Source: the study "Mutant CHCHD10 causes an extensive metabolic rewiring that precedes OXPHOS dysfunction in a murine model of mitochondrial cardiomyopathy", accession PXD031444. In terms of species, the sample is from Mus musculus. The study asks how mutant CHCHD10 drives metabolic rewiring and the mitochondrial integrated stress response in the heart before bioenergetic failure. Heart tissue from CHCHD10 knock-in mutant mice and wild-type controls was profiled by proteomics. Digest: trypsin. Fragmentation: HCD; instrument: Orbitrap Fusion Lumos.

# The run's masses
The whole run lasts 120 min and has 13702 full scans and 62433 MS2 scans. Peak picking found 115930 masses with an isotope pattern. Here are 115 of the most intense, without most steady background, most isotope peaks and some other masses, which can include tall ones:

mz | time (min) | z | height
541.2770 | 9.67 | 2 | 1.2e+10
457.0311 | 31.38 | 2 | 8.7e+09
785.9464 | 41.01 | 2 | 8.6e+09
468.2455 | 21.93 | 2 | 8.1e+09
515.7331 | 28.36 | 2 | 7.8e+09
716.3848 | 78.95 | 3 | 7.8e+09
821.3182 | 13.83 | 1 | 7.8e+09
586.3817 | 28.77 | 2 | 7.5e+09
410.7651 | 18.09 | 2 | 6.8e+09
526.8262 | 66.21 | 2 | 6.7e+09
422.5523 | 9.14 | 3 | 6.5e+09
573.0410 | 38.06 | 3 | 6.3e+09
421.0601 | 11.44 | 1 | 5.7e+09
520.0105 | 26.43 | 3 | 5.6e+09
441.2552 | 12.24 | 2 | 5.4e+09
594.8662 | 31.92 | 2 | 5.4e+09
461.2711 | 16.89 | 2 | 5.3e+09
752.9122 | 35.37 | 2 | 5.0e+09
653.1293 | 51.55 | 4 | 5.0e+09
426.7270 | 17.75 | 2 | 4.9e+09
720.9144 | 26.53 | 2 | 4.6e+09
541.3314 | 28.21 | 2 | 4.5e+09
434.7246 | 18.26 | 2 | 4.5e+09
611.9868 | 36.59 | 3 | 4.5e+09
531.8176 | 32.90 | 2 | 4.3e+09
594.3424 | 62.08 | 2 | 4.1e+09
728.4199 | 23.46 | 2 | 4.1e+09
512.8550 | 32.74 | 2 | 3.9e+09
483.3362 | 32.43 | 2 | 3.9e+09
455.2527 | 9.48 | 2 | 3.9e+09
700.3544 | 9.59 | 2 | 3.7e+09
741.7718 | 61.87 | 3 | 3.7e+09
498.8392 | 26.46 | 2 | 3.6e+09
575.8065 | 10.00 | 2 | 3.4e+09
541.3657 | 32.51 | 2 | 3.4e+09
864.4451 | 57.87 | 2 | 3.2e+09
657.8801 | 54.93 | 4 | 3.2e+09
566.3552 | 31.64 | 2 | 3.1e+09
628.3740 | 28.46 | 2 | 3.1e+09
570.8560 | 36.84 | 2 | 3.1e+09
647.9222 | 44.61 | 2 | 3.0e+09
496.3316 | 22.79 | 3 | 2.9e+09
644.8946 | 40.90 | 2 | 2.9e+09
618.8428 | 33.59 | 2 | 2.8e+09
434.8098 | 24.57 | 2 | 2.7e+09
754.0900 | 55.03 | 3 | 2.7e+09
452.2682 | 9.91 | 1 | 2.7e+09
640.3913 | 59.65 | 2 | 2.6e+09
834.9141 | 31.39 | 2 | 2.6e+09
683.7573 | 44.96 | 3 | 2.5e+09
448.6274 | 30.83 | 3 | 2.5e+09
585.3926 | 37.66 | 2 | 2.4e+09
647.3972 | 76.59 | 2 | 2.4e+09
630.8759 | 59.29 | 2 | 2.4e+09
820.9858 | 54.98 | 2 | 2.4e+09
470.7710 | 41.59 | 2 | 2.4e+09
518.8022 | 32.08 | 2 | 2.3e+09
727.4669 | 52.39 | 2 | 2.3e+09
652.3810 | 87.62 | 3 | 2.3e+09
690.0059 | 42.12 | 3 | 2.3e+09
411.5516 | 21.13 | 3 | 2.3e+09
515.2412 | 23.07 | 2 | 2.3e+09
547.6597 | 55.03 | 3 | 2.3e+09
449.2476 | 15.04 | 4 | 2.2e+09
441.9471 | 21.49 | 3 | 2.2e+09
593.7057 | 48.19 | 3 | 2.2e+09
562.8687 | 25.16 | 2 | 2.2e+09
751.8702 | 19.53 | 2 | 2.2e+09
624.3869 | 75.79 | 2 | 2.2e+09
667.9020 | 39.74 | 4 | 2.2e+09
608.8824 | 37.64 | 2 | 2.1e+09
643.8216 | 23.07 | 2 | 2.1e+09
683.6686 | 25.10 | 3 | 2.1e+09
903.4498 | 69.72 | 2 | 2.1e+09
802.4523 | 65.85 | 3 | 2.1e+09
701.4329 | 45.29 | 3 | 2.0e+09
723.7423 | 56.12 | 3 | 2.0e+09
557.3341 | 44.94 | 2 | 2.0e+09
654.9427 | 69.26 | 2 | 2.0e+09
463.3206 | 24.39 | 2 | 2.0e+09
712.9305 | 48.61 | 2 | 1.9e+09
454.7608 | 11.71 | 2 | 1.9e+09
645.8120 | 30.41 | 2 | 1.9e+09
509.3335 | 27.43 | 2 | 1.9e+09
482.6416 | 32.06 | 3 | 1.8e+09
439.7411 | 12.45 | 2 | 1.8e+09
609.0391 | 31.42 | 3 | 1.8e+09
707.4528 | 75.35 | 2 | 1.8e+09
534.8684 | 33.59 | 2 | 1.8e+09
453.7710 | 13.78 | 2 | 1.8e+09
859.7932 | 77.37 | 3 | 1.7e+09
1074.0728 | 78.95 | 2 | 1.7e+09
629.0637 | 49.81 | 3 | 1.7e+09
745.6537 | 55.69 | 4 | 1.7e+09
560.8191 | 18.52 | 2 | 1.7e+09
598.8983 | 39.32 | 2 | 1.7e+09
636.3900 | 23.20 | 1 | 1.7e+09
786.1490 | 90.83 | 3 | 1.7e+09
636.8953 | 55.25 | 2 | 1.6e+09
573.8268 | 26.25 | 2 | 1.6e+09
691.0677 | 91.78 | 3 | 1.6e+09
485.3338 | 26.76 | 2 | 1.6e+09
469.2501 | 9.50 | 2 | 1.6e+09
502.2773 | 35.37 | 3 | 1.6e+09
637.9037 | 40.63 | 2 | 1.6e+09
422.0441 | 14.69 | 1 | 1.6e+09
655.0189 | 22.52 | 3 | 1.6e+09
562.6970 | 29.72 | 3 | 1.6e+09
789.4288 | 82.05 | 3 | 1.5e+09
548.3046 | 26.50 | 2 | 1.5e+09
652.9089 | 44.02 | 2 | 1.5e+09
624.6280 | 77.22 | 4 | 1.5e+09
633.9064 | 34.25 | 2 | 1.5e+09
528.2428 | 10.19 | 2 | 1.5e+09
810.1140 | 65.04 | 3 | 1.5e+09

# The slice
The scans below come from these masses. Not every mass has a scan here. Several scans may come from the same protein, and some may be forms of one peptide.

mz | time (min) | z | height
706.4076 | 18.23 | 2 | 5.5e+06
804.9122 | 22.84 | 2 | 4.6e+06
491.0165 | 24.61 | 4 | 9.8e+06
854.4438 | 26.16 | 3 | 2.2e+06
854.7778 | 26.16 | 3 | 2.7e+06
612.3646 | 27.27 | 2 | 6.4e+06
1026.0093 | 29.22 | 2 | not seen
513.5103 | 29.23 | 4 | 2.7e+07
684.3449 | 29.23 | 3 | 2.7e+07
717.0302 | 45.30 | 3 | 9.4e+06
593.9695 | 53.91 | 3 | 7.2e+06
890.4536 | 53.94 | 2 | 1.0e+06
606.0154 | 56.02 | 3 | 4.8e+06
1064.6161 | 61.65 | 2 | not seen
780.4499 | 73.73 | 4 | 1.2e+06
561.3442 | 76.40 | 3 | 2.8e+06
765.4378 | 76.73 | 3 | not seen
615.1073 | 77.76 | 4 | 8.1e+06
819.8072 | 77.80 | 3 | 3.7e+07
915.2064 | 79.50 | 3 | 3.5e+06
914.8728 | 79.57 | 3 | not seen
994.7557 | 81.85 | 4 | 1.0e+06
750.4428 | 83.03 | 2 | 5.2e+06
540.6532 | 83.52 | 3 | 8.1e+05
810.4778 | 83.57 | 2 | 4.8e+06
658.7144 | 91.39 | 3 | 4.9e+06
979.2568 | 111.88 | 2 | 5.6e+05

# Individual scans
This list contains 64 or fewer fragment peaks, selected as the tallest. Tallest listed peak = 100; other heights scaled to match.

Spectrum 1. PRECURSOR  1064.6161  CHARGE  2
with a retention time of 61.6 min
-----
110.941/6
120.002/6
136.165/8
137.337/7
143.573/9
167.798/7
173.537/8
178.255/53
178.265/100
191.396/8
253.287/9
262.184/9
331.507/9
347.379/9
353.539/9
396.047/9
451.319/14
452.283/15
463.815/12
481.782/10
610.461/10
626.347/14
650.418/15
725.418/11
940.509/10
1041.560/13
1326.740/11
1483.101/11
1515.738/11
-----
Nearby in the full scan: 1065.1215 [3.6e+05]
Best candidate: [+304.2071]-FSSVTNTPQIVQAK[+304.2071] (prob. 99%)
Source protein: Nebulin-related-anchoring protein (Nrap, Q80XB4)
Peaks accounted for: 451.319 (y1+); 452.283 (b1+); 626.347 (b3+); 650.418 (y3+); 725.418 (b4+); 940.509 (b6+); 1041.560 (b7+)

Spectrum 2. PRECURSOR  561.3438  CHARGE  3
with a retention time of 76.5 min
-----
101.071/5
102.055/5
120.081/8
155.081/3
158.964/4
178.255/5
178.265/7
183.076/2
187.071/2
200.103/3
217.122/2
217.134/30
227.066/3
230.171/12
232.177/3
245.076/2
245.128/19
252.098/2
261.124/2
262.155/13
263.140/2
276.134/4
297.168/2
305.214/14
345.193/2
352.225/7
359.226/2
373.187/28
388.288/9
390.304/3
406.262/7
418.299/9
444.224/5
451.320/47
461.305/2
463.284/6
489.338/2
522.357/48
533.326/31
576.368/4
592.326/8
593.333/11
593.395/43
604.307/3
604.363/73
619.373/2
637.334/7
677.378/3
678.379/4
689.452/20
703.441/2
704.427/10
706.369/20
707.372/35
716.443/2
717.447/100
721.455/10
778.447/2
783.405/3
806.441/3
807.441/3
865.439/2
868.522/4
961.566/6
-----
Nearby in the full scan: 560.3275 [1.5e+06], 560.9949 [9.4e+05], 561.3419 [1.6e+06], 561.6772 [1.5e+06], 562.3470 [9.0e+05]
Best candidate: [+304.2071]-LDALPFQAAK[+304.2071] (prob. 99%)
Source protein: Nebulin-related-anchoring protein (Nrap, Q80XB4)
Peaks accounted for: 101.071 (immonium Q); 120.081 (immonium F); 187.071 (internal-DA); 200.103 (internal-QA); 217.134 (internal-PF-CO); 245.128 (internal-PF); 276.134 (internal-FQ); 305.214 (intact tag); 373.187 (internal-PFQ); 390.304 (a1+); 418.299 (b1+); 444.224 (internal-PFQA); 451.320 (y1+); 522.357 (y2+); 533.326 (b2+); 576.368 (a3+); 593.395 (y3+); 604.363 (b3+); 689.452 (a4+); 703.441 (y4-H2O+); 704.427 (y4-NH3+); 717.447 (b4+); 721.455 (y4+); 868.522 (y5+); 961.566 (b6+)

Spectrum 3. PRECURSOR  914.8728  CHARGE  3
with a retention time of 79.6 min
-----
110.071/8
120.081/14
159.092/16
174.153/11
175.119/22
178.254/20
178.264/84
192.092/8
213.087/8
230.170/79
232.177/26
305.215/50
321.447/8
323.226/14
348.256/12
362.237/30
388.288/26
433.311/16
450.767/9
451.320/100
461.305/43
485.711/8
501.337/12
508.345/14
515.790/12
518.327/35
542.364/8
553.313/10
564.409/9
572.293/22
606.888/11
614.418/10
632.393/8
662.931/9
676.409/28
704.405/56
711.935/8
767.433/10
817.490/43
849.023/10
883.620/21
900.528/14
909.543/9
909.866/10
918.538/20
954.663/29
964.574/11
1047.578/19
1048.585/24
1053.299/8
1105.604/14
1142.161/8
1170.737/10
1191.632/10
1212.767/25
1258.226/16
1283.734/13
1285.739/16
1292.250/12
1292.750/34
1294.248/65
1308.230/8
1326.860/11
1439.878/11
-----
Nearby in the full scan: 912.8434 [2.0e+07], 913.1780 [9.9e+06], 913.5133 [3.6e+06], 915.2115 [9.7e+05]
Best candidate: [+304.2071]-GVGWLTEGSLNLEQAK[+304.2071]K[+304.2071] (prob. 99%)
Source protein: Nebulin-related-anchoring protein (Nrap, Q80XB4)
Peaks accounted for: 159.092 (immonium W); 305.215 (intact tag); 362.237 (b1+); 433.311 (a2+); 451.320 (y1+); 461.305 (b2+); 518.327 (b3+); 662.931 (y6++); 676.409 (a4+); 704.405 (b4+); 817.490 (b5+); 883.620 (y2+); 900.528 (b6-H2O+); 918.538 (b6+); 954.663 (y3+); 1047.578 (b7+); 1048.585 (b7+ M+1); 1191.632 (b9+)

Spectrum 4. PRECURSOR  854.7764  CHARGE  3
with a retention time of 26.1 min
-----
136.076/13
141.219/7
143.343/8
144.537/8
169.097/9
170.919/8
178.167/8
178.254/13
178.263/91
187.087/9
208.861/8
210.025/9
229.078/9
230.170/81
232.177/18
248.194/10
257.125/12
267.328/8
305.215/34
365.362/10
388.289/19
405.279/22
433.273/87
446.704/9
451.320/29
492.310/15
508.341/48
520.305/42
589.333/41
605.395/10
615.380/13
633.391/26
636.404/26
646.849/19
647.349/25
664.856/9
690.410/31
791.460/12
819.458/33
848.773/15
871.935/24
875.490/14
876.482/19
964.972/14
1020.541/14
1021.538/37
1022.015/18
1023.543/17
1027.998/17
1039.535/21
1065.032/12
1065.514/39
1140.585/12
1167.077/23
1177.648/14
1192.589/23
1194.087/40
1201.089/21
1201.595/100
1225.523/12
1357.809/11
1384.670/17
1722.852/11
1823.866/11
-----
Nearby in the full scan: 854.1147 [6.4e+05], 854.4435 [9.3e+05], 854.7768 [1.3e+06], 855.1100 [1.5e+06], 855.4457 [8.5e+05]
Best candidate: [+304.2071]-QSLGEGYTEDREQQQGK[+304.2071] isolated at M+1 (prob. 98%)
Source protein: Nebulin-related-anchoring protein (Nrap, Q80XB4)
Peaks accounted for: 136.076 (immonium Y); 257.125 (internal-QQ); 305.215 (intact tag); 405.279 (a1+); 433.273 (b1+); 451.320 (y1+); 492.310 (a2+); 508.341 (y2+); 520.305 (b2+); 589.333 (y7++); 605.395 (a3+); 615.380 (b3-H2O+); 633.391 (b3+); 636.404 (y3+); 646.849 (y8++); 647.349 (y8++ M+1); 690.410 (b4+); 791.460 (a5+); 819.458 (b5+); 848.773 (parent-NH3+++); 871.935 (y12++); 875.490 (y5-NH3+); 876.482 (b6+); 964.972 (y14++); 1021.538 (b7-H2O+); 1039.535 (b7+); 1065.032 (y16++); 1140.585 (b8+); 1177.648 (y7+); 1384.670 (b10+)

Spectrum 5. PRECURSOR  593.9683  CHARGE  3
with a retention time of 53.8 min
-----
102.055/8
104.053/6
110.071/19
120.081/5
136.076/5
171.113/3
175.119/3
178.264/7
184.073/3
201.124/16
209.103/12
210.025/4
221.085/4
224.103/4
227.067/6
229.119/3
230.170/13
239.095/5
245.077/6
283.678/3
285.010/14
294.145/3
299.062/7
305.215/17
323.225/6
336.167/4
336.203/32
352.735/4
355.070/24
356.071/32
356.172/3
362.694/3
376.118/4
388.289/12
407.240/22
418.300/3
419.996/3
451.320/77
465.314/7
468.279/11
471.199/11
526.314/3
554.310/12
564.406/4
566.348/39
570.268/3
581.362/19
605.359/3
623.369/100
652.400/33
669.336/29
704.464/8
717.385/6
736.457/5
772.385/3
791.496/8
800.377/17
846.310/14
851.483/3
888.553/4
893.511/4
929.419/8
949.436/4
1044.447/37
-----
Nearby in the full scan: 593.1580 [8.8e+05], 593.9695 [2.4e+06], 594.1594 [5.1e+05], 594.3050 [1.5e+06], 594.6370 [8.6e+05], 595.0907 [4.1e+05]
Best candidate: VVHAFDMEDLGDK[+304.2071] (prob. 99%)
Source protein: CDGSH iron-sulfur domain-containing protein 1 (Cisd1, Q91WS0)
Peaks accounted for: 102.055 (immonium E); 104.053 (immonium M); 110.071 (immonium H); 120.081 (immonium F); 171.113 (internal-LG); 201.124 (internal-DL-CO); 209.103 (internal-HA); 227.067 (internal-ED-H2O); 229.119 (internal-DL); 245.077 (internal-ED); 283.678 (y2++); 305.215 (intact tag); 336.203 (b3+); 356.172 (internal-HAF); 376.118 (internal-DME); 407.240 (b4+); 451.320 (y1+); 471.199 (internal-HAFD); 526.314 (a5+); 554.310 (b5+); 566.348 (y2+); 570.268 (b10-H2O++); 605.359 (y3-H2O+); 623.369 (y3+); 669.336 (b6+); 736.457 (y4+); 772.385 (a7+); 800.377 (b7+); 851.483 (y5+); 929.419 (b8+); 1044.447 (b9+)

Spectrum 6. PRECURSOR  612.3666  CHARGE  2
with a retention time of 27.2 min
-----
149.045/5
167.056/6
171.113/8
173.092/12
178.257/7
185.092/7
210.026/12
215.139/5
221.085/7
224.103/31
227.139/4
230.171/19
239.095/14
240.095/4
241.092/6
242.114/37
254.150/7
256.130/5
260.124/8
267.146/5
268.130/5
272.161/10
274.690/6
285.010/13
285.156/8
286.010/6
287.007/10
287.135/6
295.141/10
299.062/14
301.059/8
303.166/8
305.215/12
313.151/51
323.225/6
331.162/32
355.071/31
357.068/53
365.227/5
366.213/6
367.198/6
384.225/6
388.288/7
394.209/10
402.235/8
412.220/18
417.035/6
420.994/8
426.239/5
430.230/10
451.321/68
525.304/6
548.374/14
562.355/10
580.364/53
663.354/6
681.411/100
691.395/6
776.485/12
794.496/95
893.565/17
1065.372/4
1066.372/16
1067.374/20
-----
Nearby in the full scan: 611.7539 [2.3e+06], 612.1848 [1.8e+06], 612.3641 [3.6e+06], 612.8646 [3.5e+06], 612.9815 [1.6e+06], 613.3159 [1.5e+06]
Best candidate: GTTAVLTEK[+304.2071] (prob. 99%)
Source protein: Proteasome subunit beta type-7 (Psmb7, P70195)
Peaks accounted for: 171.113 (internal-AV); 173.092 (internal-TA); 215.139 (internal-LT); 242.114 (b3-H2O+); 254.150 (internal-TAV-H2O); 260.124 (b3+); 272.161 (internal-TAV); 303.166 (a4+); 305.215 (intact tag); 313.151 (b4-H2O+); 331.162 (b4+); 402.235 (a5+); 412.220 (b5-H2O+); 430.230 (b5+); 451.321 (y1+); 525.304 (b6-H2O+); 562.355 (y2-H2O+); 580.364 (y2+); 681.411 (y3+); 776.485 (y4-H2O+); 794.496 (y4+); 893.565 (y5+)

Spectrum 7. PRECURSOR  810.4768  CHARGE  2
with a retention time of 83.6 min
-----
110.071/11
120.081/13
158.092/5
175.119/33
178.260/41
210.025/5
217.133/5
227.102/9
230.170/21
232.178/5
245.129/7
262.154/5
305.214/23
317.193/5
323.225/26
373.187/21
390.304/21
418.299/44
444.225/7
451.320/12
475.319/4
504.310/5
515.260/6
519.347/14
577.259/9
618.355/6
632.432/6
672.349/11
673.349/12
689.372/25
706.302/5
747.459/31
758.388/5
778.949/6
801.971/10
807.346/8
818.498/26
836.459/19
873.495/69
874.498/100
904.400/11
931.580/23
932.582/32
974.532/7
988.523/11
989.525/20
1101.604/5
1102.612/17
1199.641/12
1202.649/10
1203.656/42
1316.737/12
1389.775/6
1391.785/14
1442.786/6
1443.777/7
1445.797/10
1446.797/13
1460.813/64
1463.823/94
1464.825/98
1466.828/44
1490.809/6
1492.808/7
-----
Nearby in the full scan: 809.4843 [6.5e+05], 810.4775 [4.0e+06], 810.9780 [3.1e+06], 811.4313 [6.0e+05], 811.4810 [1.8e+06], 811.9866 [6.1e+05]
Best candidate: [+304.2071]-LTIDALPFQAAR (prob. 99%)
Source protein: Nebulin-related-anchoring protein (Nrap, Q80XB4)
Peaks accounted for: 120.081 (immonium F); 158.092 (y1-NH3+); 175.119 (y1+); 305.214 (intact tag); 317.193 (y3+); 373.187 (internal-PFQ); 390.304 (a1+); 418.299 (b1+); 444.225 (internal-PFQA); 515.260 (internal-PFQAA); 519.347 (b2+); 632.432 (b3+); 672.349 (y6-NH3+); 689.372 (y6+); 747.459 (b4+); 801.971 (parent-NH3++); 818.498 (b5+); 873.495 (y8+); 931.580 (b6+); 988.523 (y9+); 1101.604 (y10+); 1202.649 (y11+)

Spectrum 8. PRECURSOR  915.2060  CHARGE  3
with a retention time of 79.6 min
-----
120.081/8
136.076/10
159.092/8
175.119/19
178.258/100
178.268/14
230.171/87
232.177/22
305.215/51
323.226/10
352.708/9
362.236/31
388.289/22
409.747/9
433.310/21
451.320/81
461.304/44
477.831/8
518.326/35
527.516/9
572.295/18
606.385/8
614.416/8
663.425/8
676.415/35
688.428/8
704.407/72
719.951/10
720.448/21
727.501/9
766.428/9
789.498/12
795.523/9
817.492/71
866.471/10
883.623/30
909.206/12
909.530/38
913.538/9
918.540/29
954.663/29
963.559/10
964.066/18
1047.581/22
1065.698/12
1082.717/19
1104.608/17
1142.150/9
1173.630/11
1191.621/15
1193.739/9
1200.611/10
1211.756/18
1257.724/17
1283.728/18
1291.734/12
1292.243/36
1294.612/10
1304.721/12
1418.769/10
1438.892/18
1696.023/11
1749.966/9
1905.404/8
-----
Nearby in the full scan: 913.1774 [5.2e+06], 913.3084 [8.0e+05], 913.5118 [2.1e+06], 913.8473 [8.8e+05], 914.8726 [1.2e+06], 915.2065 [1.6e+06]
Best candidate: [+304.2071]-GVGWLTEGSLNLEQAK[+304.2071]K[+304.2071] isolated at M+1 (prob. 99%)
Source protein: Nebulin-related-anchoring protein (Nrap, Q80XB4)
Peaks accounted for: 159.092 (immonium W); 305.215 (intact tag); 362.236 (b1+); 433.310 (a2+); 451.320 (y1+); 461.304 (b2+); 477.831 (y3++); 518.326 (b3+); 606.385 (y5++); 676.415 (a4+); 704.407 (b4+); 719.951 (y7++); 720.448 (y7++ M+1); 789.498 (a5+); 817.492 (b5+); 883.623 (y2+); 909.206 (parent-NH3+++); 918.540 (b6+); 954.663 (y3+); 963.559 (y12++); 964.066 (y12++ M+1); 1047.581 (b7+); 1065.698 (y4-NH3+); 1082.717 (y4+); 1104.608 (b8+); 1173.630 (b9-H2O+); 1191.621 (b9+); 1193.739 (y5-H2O+); 1211.756 (y5+); 1304.721 (b10+); 1418.769 (b11+); 1438.892 (y7+); 1696.023 (y10+)

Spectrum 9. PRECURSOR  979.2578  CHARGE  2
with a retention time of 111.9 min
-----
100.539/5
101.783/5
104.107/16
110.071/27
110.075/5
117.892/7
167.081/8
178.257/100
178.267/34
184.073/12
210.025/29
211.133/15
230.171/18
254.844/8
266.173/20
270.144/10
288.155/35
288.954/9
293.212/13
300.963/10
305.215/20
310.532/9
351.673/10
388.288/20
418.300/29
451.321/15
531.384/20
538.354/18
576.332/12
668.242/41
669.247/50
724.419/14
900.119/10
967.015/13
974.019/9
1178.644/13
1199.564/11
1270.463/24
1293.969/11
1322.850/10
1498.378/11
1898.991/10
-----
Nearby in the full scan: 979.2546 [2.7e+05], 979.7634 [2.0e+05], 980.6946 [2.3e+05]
Best candidate: none found

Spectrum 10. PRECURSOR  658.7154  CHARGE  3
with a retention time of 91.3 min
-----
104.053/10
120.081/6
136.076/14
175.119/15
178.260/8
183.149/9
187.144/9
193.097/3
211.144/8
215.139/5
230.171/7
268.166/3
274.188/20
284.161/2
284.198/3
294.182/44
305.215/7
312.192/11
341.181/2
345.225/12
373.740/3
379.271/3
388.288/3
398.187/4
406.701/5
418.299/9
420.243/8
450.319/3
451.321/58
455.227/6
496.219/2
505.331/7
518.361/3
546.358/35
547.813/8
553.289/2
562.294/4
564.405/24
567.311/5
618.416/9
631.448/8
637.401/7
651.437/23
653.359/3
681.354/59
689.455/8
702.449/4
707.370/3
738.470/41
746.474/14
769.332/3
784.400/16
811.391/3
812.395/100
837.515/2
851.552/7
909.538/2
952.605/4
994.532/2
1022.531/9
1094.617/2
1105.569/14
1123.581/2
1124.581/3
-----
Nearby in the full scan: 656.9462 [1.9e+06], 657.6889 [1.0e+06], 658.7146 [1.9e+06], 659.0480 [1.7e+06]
Best candidate: [+304.2071]-DFNMPLTISSLK[+304.2071] (prob. 99%)
Source protein: PDZ and LIM domain protein 5 (Pdlim5, Q8CI51)
Peaks accounted for: 104.053 (immonium M); 120.081 (immonium F); 183.149 (internal-PL-CO); 187.144 (internal-LT-CO); 211.144 (internal-PL); 215.139 (internal-LT); 294.182 (internal-PLT-H2O); 305.215 (intact tag); 312.192 (internal-PLT); 420.243 (b1+); 451.321 (y1+); 564.405 (y2+); 567.311 (b2+); 651.437 (y3+); 653.359 (a3+); 681.354 (b3+); 738.470 (y4+); 784.400 (a4+); 812.395 (b4+); 851.552 (y5+); 952.605 (y6+); 994.532 (a6+); 1022.531 (b6+); 1105.569 (b7-H2O+); 1123.581 (b7+); 1124.581 (b7+ M+1)

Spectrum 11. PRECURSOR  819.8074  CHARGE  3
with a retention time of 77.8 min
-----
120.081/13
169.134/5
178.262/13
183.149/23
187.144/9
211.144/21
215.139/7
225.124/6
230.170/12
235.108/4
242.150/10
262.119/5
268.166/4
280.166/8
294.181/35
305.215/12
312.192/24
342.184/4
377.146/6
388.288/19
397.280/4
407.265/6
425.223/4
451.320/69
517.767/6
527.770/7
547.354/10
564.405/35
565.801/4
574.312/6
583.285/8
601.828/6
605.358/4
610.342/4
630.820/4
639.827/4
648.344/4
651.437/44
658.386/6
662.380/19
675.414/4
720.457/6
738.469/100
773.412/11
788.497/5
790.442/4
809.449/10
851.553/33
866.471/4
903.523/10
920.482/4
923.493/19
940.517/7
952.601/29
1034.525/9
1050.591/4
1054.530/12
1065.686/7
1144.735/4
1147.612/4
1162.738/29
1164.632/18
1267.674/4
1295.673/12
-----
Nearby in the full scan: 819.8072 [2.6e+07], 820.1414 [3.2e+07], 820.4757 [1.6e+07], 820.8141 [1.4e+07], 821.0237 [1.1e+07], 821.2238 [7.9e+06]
Compared with scan 10, the neutral mass is about 483.28 Da heavier. The peaks in common include scan 10's y1+, y2+, y3+, y4+, y5+ and y6+. Shifted by that mass: that scan's b1+ to 903.523 (b6+ here), b2+ to 1050.591 (b7+ here), b3+ to 1164.632 (b8+ here), b4+ to 1295.673 (b9+ here).
Best candidate: LQGGK[+304.2071]DFNMPLTISSLK[+304.2071] (prob. 99%)
Source protein: PDZ and LIM domain protein 5 (Pdlim5, Q8CI51)
Peaks accounted for: 120.081 (immonium F); 183.149 (internal-PL-CO); 187.144 (internal-LT-CO); 211.144 (internal-PL); 215.139 (internal-LT); 225.124 (b2-NH3+); 242.150 (b2+); 262.119 (internal-FN); 294.181 (internal-PLT-H2O); 305.215 (intact tag); 312.192 (internal-PLT); 342.184 (internal-MPL); 377.146 (internal-DFN); 451.320 (y1+); 547.354 (internal-GGK[+304.2071]); 564.405 (y2+); 574.312 (b8-NH3++); 605.358 (internal-GK[+304.2071]D); 639.827 (b9-NH3++); 648.344 (b9++); 651.437 (y3+); 662.380 (internal-GGK[+304.2071]D); 675.414 (internal-QGGK[+304.2071]); 720.457 (y4-H2O+); 738.469 (y4+); 788.497 (b5+); 809.449 (internal-K[+304.2071]DFN); 851.553 (y5+); 903.523 (b6+); 952.601 (y6+); 1050.591 (b7+); 1065.686 (y7+); 1144.735 (y8-H2O+); 1147.612 (b8-NH3+); 1162.738 (y8+); 1164.632 (b8+); 1267.674 (a9+); 1295.673 (b9+)

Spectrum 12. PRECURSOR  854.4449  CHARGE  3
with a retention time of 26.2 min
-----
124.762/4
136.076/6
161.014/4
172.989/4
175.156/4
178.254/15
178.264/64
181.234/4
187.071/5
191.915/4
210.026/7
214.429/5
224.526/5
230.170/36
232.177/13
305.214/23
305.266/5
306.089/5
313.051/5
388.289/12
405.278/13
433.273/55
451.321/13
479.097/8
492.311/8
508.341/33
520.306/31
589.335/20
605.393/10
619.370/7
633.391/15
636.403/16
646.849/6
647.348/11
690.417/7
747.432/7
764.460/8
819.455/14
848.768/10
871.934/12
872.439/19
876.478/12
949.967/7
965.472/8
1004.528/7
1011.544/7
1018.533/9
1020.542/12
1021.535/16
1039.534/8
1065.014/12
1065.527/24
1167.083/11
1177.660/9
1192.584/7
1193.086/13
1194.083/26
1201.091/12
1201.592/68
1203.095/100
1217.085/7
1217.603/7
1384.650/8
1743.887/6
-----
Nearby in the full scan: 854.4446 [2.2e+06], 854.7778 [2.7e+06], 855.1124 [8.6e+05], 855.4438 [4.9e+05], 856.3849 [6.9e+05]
Best candidate: [+304.2071]-QSLGEGYTEDREQQQGK[+304.2071] (prob. 99%)
Source protein: Nebulin-related-anchoring protein (Nrap, Q80XB4)
Peaks accounted for: 136.076 (immonium Y); 305.214 (intact tag); 405.278 (a1+); 433.273 (b1+); 451.321 (y1+); 492.311 (a2+); 508.341 (y2+); 520.306 (b2+); 589.335 (y7++); 605.393 (a3+); 619.370 (y3-NH3+); 633.391 (b3+); 636.403 (y3+); 646.849 (y8++); 690.417 (b4+); 747.432 (y4-NH3+); 764.460 (y4+); 819.455 (b5+); 848.768 (parent-NH3+++); 871.934 (y12++); 872.439 (y12++ M+1); 876.478 (b6+); 1004.528 (y6-NH3+); 1011.544 (a7+); 1021.535 (b7-H2O+); 1039.534 (b7+); 1177.660 (y7+); 1384.650 (b10+)

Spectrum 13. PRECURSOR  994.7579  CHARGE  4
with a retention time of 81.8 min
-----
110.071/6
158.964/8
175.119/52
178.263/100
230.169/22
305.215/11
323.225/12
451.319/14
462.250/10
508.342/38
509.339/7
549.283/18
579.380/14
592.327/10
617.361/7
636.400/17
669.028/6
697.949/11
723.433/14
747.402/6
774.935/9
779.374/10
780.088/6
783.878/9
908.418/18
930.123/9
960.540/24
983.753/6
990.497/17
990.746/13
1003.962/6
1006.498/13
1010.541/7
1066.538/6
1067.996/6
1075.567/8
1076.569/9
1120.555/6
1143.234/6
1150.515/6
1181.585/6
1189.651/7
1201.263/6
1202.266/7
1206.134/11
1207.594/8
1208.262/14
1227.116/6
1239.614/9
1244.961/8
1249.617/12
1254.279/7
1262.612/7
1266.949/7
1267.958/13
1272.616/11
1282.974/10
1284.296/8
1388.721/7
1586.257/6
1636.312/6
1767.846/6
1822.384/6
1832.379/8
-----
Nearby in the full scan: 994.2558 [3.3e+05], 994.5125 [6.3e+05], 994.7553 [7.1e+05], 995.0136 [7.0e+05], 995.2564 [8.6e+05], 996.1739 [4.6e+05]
Best candidate: [+304.2071]-EDTEEHHLRDYFEEYGK[+304.2071]IDTIEIITDR isolated at M+1 (prob. 90%)
Source protein: Heterogeneous nuclear ribonucleoproteins A2/B1 (Hnrnpa2b1, O88569)
Peaks accounted for: 110.071 (immonium H); 175.119 (y1+); 305.215 (intact tag); 549.283 (b2+); 617.361 (y5+); 779.374 (b4+); 783.878 (b10++); 908.418 (b5+); 960.540 (y8+); 1067.996 (b14++); 1075.567 (y9+); 1076.569 (y9+ M+1); 1388.721 (y20-NH3++)

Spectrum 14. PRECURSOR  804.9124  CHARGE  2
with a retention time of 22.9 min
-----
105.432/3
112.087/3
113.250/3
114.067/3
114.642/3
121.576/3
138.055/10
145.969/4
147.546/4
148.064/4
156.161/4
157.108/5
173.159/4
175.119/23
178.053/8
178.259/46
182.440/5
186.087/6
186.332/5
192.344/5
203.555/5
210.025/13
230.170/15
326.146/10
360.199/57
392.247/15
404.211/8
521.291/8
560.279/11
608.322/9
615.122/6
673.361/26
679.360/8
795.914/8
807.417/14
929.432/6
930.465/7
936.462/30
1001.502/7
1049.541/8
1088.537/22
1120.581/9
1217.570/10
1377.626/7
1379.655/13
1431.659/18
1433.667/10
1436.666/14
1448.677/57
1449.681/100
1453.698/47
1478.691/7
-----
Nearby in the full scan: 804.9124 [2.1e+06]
Best candidate: [+304.2071]-SESAQELAEGQR (prob. 99%)
Source protein: PDZ and LIM domain protein 5 (Pdlim5, Q8CI51)
Peaks accounted for: 112.087 (immonium R-NH3); 157.108 (y1-H2O+); 175.119 (y1+); 360.199 (y3+); 392.247 (b1+); 521.291 (b2+); 560.279 (y5+); 608.322 (b3+); 673.361 (y6+); 679.360 (b4+); 795.914 (parent-H2O++); 807.417 (b5+); 930.465 (y8+); 936.462 (b6+); 1001.502 (y9+); 1049.541 (b7+); 1088.537 (y10+); 1120.581 (b8+); 1217.570 (y11+)

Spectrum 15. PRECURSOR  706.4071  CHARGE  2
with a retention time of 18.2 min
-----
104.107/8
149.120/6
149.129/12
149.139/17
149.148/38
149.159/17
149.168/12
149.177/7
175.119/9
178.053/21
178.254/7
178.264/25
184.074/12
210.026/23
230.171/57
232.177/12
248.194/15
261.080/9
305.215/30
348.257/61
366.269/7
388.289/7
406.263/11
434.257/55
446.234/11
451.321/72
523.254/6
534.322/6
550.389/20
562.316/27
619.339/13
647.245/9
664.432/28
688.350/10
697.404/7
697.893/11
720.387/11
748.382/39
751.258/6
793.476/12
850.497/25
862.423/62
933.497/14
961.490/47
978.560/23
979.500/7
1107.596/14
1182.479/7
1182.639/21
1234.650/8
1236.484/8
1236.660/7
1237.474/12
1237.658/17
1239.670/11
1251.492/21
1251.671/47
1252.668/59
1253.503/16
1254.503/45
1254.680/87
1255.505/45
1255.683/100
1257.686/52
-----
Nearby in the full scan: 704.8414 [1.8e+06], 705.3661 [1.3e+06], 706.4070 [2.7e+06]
Best candidate: [+304.2071]-EQGENVK[+304.2071] (prob. 99%)
Source protein: Nebulin-related-anchoring protein (Nrap, Q80XB4)
Peaks accounted for: 305.215 (intact tag); 406.263 (a1+); 434.257 (b1+); 451.321 (y1+); 534.322 (a2+); 550.389 (y2+); 562.316 (b2+); 619.339 (b3+); 664.432 (y3+); 697.404 (parent-H2O++); 697.893 (parent-NH3++); 720.387 (a4+); 748.382 (b4+); 793.476 (y4+); 850.497 (y5+); 862.423 (b5+); 933.497 (a6+); 961.490 (b6+); 978.560 (y6+)

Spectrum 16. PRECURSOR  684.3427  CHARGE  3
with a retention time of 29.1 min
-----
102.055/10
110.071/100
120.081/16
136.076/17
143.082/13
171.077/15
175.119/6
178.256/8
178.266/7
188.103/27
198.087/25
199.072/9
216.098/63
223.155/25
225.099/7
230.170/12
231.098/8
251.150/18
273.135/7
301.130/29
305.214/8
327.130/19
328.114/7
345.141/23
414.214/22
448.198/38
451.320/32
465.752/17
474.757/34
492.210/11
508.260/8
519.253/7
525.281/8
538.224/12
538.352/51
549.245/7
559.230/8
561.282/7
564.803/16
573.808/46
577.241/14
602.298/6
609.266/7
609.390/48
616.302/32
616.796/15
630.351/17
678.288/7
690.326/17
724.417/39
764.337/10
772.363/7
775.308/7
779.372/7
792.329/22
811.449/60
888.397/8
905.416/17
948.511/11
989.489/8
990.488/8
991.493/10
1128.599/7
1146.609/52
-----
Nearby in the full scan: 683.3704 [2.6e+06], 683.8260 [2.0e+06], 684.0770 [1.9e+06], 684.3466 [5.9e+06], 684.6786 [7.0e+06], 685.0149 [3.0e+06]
Best candidate: NTEFYHIPTHSDASK[+304.2071] (prob. 99%)
Source protein: PDZ and LIM domain protein 5 (Pdlim5, Q8CI51)
Peaks accounted for: 102.055 (immonium E); 110.071 (immonium H); 120.081 (immonium F); 136.076 (immonium Y); 188.103 (a2+); 198.087 (b2-H2O+); 199.072 (b2-NH3+); 216.098 (b2+); 223.155 (internal-HI-CO); 225.099 (internal-HS); 231.098 (internal-TE); 251.150 (internal-HI); 273.135 (internal-YH-CO); 301.130 (internal-YH); 305.214 (intact tag); 327.130 (b3-H2O+); 328.114 (b3-NH3+); 345.141 (b3+); 414.214 (internal-YHI); 448.198 (internal-FYH); 451.320 (y1+); 465.752 (y6-H2O++); 474.757 (y6++); 492.210 (b4+); 525.281 (y7++); 538.224 (internal-PTHSD); 538.352 (y2+); 561.282 (internal-FYHI); 564.803 (y8-H2O++); 573.808 (y8++); 577.241 (internal-EFYH); 609.266 (internal-PTHSDA); 609.390 (y3+); 630.351 (y9++); 724.417 (y4+); 764.337 (a6+); 775.308 (b6-NH3+); 792.329 (b6+); 811.449 (y5+); 888.397 (b7-NH3+); 905.416 (b7+); 948.511 (y6+); 1128.599 (y8-H2O+); 1146.609 (y8+)

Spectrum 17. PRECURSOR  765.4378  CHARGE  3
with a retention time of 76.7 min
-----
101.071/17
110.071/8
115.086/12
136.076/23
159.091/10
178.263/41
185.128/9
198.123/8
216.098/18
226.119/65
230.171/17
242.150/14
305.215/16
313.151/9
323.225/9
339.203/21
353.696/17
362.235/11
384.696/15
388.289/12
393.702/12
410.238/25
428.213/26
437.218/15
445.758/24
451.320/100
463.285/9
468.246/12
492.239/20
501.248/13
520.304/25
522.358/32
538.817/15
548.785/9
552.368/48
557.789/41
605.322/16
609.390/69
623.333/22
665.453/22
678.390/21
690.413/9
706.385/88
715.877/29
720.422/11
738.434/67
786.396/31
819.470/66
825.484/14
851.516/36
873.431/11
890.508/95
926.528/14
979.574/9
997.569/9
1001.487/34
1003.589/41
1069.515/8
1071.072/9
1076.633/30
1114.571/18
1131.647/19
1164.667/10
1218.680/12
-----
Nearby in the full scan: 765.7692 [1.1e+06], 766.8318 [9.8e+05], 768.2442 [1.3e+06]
Best candidate: [+304.2071]-GTGWLALQSPQIESAK[+304.2071] (prob. 99%)
Source protein: Nebulin-related-anchoring protein (Nrap, Q80XB4)
Peaks accounted for: 101.071 (immonium Q); 159.091 (immonium W); 185.128 (internal-LA); 198.123 (internal-PQ-CO); 216.098 (internal-QS); 226.119 (internal-PQ); 242.150 (internal-LQ); 305.215 (intact tag); 313.151 (internal-QSP); 339.203 (internal-PQI); 362.235 (b1+); 451.320 (y1+); 463.285 (b2+); 468.246 (internal-PQIE); 520.304 (b3+); 522.358 (y2+); 538.817 (y7++); 609.390 (y3+); 678.390 (a4+); 706.385 (b4+); 720.422 (y4-H2O+); 738.434 (y4+); 819.470 (b5+); 851.516 (y5+); 890.508 (b6+); 979.574 (y6+); 1003.589 (b7+); 1076.633 (y7+); 1131.647 (b8+); 1218.680 (b9+)

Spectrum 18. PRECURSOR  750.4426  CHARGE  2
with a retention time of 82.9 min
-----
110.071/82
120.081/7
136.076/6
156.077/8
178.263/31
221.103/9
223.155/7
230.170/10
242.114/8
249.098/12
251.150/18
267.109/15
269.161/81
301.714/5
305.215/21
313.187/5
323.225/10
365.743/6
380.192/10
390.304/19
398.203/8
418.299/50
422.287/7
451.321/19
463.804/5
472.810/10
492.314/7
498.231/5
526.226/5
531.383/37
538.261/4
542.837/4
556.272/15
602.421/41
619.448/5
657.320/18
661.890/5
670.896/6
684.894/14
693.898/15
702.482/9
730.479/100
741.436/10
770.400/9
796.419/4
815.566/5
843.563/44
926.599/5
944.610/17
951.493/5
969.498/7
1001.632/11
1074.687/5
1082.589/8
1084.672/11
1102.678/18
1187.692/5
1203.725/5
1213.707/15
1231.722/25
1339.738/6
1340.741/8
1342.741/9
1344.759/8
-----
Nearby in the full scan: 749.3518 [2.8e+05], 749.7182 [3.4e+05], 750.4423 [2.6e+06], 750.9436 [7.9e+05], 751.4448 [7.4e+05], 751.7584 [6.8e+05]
Best candidate: [+304.2071]-ILAQITGTEHL (prob. 99%)
Source protein: PDZ and LIM domain protein 5 (Pdlim5, Q8CI51)
Peaks accounted for: 110.071 (immonium H); 249.098 (internal-EH-H2O); 251.150 (y2-H2O+); 267.109 (internal-EH); 269.161 (y2+); 305.215 (intact tag); 313.187 (internal-LAQ); 380.192 (y3-H2O+); 390.304 (a1+); 398.203 (y3+); 418.299 (b1+); 531.383 (b2+); 538.261 (y5-H2O+); 556.272 (y5+); 602.421 (b3+); 657.320 (y6+); 684.894 (b10++); 702.482 (a4+); 730.479 (b4+); 741.436 (parent-H2O++); 770.400 (y7+); 815.566 (a5+); 843.563 (b5+); 926.599 (b6-H2O+); 944.610 (b6+); 951.493 (y9-H2O+); 969.498 (y9+); 1001.632 (b7+); 1074.687 (a8+); 1082.589 (y10+); 1084.672 (b8-H2O+); 1102.678 (b8+); 1203.725 (a9+); 1213.707 (b9-H2O+); 1231.722 (b9+)

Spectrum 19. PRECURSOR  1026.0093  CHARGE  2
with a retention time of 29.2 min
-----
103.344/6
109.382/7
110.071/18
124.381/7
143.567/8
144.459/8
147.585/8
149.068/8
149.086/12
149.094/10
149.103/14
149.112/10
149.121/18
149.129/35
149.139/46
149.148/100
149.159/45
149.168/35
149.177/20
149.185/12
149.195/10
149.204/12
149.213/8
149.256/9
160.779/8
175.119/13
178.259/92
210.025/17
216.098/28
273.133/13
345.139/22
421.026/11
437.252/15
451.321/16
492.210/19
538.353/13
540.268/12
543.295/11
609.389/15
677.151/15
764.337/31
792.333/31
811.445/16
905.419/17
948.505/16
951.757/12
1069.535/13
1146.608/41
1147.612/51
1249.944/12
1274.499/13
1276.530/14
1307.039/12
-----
Same neutral mass as scan 16, at another charge and at about the same time. Shared peaks include scan 16's b6+, b7+, y1+, y2+, y3+, y5+, y6+ and y8+.
Best candidate: NTEFYHIPTHSDASK[+304.2071] (prob. 99%)
Source protein: PDZ and LIM domain protein 5 (Pdlim5, Q8CI51)
Peaks accounted for: 110.071 (immonium H); 216.098 (b2+); 345.139 (b3+); 451.321 (y1+); 492.210 (b4+); 538.353 (y2+); 609.389 (y3+); 764.337 (a6+); 792.333 (b6+); 811.445 (y5+); 905.419 (b7+); 948.505 (y6+); 1146.608 (y8+); 1147.612 (y8+ M+1)

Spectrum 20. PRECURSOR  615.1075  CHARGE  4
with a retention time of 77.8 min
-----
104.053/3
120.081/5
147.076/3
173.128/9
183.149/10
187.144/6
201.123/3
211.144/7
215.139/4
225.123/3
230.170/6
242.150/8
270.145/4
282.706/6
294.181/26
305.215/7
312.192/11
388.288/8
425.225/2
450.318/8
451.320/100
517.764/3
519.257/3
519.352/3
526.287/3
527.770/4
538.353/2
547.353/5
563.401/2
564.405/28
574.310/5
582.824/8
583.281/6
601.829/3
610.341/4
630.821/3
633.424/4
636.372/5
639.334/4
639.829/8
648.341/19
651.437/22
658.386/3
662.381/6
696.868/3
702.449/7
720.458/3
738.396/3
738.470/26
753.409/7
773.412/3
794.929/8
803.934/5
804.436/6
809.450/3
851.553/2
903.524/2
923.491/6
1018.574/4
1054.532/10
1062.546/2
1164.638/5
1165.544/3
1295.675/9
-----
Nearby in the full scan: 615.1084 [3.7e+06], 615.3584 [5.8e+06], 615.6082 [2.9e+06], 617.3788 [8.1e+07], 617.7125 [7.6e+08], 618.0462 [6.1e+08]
Same neutral mass as scan 11, at another charge and at about the same time. Recurring here: that scan's b8+, b9+, b9++, y1+, y2+, y3+, y4+ and y5+.
Best candidate: LQGGK[+304.2071]DFNMPLTISSLK[+304.2071] (prob. 99%)
Source protein: PDZ and LIM domain protein 5 (Pdlim5, Q8CI51)
Peaks accounted for: 104.053 (immonium M); 120.081 (immonium F); 173.128 (internal-IS-CO); 183.149 (internal-PL-CO); 187.144 (internal-LT-CO); 201.123 (internal-IS); 211.144 (internal-PL); 215.139 (internal-LT); 225.123 (b2-NH3+); 242.150 (b2+); 282.706 (y2++); 294.181 (internal-PLT-H2O); 305.215 (intact tag); 312.192 (internal-PLT); 451.320 (y1+); 547.353 (internal-GGK[+304.2071]); 564.405 (y2+); 574.310 (b8-NH3++); 582.824 (b8++); 633.424 (y3-H2O+); 639.334 (b9-H2O++); 639.829 (b9-NH3++); 648.341 (b9++); 651.437 (y3+); 662.381 (internal-GGK[+304.2071]D); 696.868 (b10++); 720.458 (y4-H2O+); 738.470 (y4+); 753.409 (b11++); 794.929 (b12-H2O++); 803.934 (b12++); 804.436 (b12++ M+1); 809.450 (internal-K[+304.2071]DFN); 851.553 (y5+); 903.524 (b6+); 1164.638 (b8+); 1295.675 (b9+)

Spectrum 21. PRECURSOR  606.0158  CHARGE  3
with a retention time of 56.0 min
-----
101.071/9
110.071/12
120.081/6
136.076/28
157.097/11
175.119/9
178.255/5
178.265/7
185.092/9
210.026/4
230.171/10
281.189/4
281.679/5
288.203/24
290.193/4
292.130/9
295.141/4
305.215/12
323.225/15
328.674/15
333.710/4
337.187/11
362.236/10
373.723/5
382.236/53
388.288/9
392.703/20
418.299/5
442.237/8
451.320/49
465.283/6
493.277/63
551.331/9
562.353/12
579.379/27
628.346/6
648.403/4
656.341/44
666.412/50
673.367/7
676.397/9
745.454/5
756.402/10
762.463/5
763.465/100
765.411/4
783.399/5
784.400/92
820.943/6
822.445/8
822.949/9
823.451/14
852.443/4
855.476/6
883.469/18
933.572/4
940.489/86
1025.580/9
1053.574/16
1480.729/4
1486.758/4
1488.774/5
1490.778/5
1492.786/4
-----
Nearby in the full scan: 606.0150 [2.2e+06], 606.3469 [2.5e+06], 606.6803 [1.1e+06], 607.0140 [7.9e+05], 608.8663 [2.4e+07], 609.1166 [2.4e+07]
Best candidate: [+304.2071]-GMYQVGLPSQK[+304.2071] (prob. 99%)
Source protein: UDP-N-acetylhexosamine pyrophosphorylase-like protein 1 (Uap1l1, Q3TW96)
Peaks accounted for: 101.071 (immonium Q); 136.076 (immonium Y); 157.097 (internal-VG); 185.092 (internal-PS); 281.679 (y2-NH3++); 290.193 (y2++); 292.130 (internal-YQ); 305.215 (intact tag); 333.710 (y3++); 362.236 (b1+); 373.723 (y4-NH3++); 382.236 (y4++); 451.320 (y1+); 465.283 (a2+); 493.277 (b2+); 562.353 (y2-NH3+); 579.379 (y2+); 628.346 (a3+); 648.403 (y3-H2O+); 656.341 (b3+); 666.412 (y3+); 745.454 (y4-H2O+); 756.402 (a4+); 763.465 (y4+); 784.400 (b4+); 855.476 (a5+); 883.469 (b5+); 933.572 (y6+); 940.489 (b6+); 1025.580 (a7+); 1053.574 (b7+)

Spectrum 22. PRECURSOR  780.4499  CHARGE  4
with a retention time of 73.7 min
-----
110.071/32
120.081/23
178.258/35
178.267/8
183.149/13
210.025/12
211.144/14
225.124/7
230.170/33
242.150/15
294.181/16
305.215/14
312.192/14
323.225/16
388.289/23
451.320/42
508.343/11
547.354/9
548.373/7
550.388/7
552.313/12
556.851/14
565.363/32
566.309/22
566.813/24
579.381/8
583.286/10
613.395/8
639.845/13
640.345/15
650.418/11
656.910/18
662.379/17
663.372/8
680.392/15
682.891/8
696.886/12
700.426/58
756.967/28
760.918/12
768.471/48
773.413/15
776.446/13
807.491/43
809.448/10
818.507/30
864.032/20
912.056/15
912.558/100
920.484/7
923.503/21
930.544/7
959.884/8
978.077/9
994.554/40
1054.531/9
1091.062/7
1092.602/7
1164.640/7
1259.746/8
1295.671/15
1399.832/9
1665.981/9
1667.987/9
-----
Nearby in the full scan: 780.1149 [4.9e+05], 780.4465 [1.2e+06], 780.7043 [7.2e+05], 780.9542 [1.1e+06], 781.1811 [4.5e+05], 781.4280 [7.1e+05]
Relative to scan 20, this peptide measures about 661.37 Da heavier. Recurring here: scan 20's b2+, b8+, b9+ and y1+. Moved by the same mass, divided by the ion's charge: that scan's y2++ to 613.395 (y6++ here), y4+ to 1399.832 (y8+ here).
Best candidate: LQGGK[+304.2071]DFNMPLTISSLK[+304.2071]DGGK[+304.2071] (prob. 99%)
Source protein: PDZ and LIM domain protein 5 (Pdlim5, Q8CI51)
Peaks accounted for: 120.081 (immonium F); 183.149 (internal-PL-CO); 211.144 (internal-PL); 225.124 (b2-NH3+); 242.150 (b2+); 294.181 (internal-PLT-H2O); 305.215 (intact tag); 312.192 (internal-PLT); 451.320 (y1+); 508.343 (y2+); 547.354 (y3-H2O+); 556.851 (y5++); 565.363 (y3+); 613.395 (y6++); 656.910 (y7++); 662.379 (y4-H2O+); 663.372 (y4-NH3+); 680.392 (y4+); 700.426 (y8++); 756.967 (y9++); 807.491 (y10++); 809.448 (internal-K[+304.2071]DFN); 864.032 (y11++); 912.558 (y12++); 959.884 (y19+++); 978.077 (y13++); 1164.640 (b8+); 1295.671 (b9+); 1399.832 (y8+)

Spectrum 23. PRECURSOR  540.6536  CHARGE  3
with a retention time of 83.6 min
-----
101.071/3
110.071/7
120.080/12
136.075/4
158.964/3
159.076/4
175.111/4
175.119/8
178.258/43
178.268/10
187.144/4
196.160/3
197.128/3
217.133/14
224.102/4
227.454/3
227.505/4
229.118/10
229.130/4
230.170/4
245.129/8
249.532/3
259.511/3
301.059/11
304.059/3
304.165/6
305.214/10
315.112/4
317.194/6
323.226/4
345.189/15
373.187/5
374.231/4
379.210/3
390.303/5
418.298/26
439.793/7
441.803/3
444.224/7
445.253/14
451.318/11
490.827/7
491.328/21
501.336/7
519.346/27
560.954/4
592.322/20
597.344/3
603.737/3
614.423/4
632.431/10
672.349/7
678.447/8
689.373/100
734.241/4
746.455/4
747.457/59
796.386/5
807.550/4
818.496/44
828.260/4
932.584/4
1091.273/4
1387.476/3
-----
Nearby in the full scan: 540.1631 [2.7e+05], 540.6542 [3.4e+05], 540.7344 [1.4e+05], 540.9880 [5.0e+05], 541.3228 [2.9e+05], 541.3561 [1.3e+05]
The same neutral mass as scan 7, at another charge and at about the same time. Shared peaks include scan 7's b1+, b2+, b3+, b4+, b5+, y1+, y3+ and y6+.
Best candidate: [+304.2071]-LTIDALPFQAAR (prob. 99%)
Source protein: Nebulin-related-anchoring protein (Nrap, Q80XB4)
Peaks accounted for: 101.071 (immonium Q); 120.080 (immonium F); 175.119 (y1+); 217.133 (internal-PF-CO); 229.118 (internal-ID); 229.130 (y2-NH3+); 245.129 (internal-PF); 305.214 (intact tag); 317.194 (y3+); 345.189 (y6++); 373.187 (internal-PFQ); 390.303 (a1+); 418.298 (b1+); 444.224 (internal-PFQA); 445.253 (y4+); 501.336 (b2-H2O+); 519.346 (b2+); 592.322 (y5+); 614.423 (b3-H2O+); 632.431 (b3+); 672.349 (y6-NH3+); 689.373 (y6+); 747.457 (b4+); 818.496 (b5+)

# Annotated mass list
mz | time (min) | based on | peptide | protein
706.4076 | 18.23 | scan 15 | [+304.2071]-EQGENVK[+304.2071] | Nrap
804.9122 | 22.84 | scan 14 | [+304.2071]-SESAQELAEGQR | Pdlim5
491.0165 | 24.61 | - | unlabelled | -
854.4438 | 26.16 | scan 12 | [+304.2071]-QSLGEGYTEDREQQQGK[+304.2071] | Nrap
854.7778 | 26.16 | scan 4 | [+304.2071]-QSLGEGYTEDREQQQGK[+304.2071] isolated at M+1 | Nrap
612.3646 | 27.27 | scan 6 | GTTAVLTEK[+304.2071] | Psmb7
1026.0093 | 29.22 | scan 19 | NTEFYHIPTHSDASK[+304.2071] | Pdlim5
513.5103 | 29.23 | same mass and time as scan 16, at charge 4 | NTEFYHIPTHSDASK[+304.2071] | Pdlim5
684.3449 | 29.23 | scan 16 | NTEFYHIPTHSDASK[+304.2071] | Pdlim5
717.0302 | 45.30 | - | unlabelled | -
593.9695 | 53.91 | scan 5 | VVHAFDMEDLGDK[+304.2071] | Cisd1
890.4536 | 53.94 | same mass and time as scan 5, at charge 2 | VVHAFDMEDLGDK[+304.2071] | Cisd1
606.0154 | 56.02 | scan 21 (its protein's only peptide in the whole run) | [+304.2071]-GMYQVGLPSQK[+304.2071] | Uap1l1 (rests on one peptide)
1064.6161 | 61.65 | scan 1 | [+304.2071]-FSSVTNTPQIVQAK[+304.2071] | Nrap
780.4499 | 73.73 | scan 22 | LQGGK[+304.2071]DFNMPLTISSLK[+304.2071]DGGK[+304.2071] | Pdlim5
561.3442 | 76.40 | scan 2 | [+304.2071]-LDALPFQAAK[+304.2071] | Nrap
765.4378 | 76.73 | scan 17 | [+304.2071]-GTGWLALQSPQIESAK[+304.2071] | Nrap
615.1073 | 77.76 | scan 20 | LQGGK[+304.2071]DFNMPLTISSLK[+304.2071] | Pdlim5
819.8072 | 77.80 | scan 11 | LQGGK[+304.2071]DFNMPLTISSLK[+304.2071] | Pdlim5
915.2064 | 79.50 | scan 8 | [+304.2071]-GVGWLTEGSLNLEQAK[+304.2071]K[+304.2071] isolated at M+1 | Nrap
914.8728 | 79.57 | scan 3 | [+304.2071]-GVGWLTEGSLNLEQAK[+304.2071]K[+304.2071] | Nrap
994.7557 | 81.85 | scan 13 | [+304.2071]-EDTEEHHLRDYFEEYGK[+304.2071]IDTIEIITDR isolated at M+1 | Hnrnpa2b1
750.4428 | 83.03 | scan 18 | [+304.2071]-ILAQITGTEHL | Pdlim5
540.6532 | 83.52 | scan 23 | [+304.2071]-LTIDALPFQAAR | Nrap
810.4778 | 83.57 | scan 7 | [+304.2071]-LTIDALPFQAAR | Nrap
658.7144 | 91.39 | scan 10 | [+304.2071]-DFNMPLTISSLK[+304.2071] | Pdlim5
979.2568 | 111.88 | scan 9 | unlabelled | -

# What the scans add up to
- Scans 1, 2, 3, 4, 7, 8, 12, 15, 17 and 23: 7 peptides of Nebulin-related-anchoring protein (Nrap, Q80XB4). These scans cover residues 149-165, 485-498, 689-705, 993-999, 1042-1051, 1283-1294 and 1418-1433 of its 1728 residues.
- Scans 10, 11, 14, 16, 18, 19, 20 and 22: 6 peptides of PDZ and LIM domain protein 5 (Pdlim5, Q8CI51). These scans cover residues 18-38, 214-225, 247-261 and 285-295 of its 591 residues.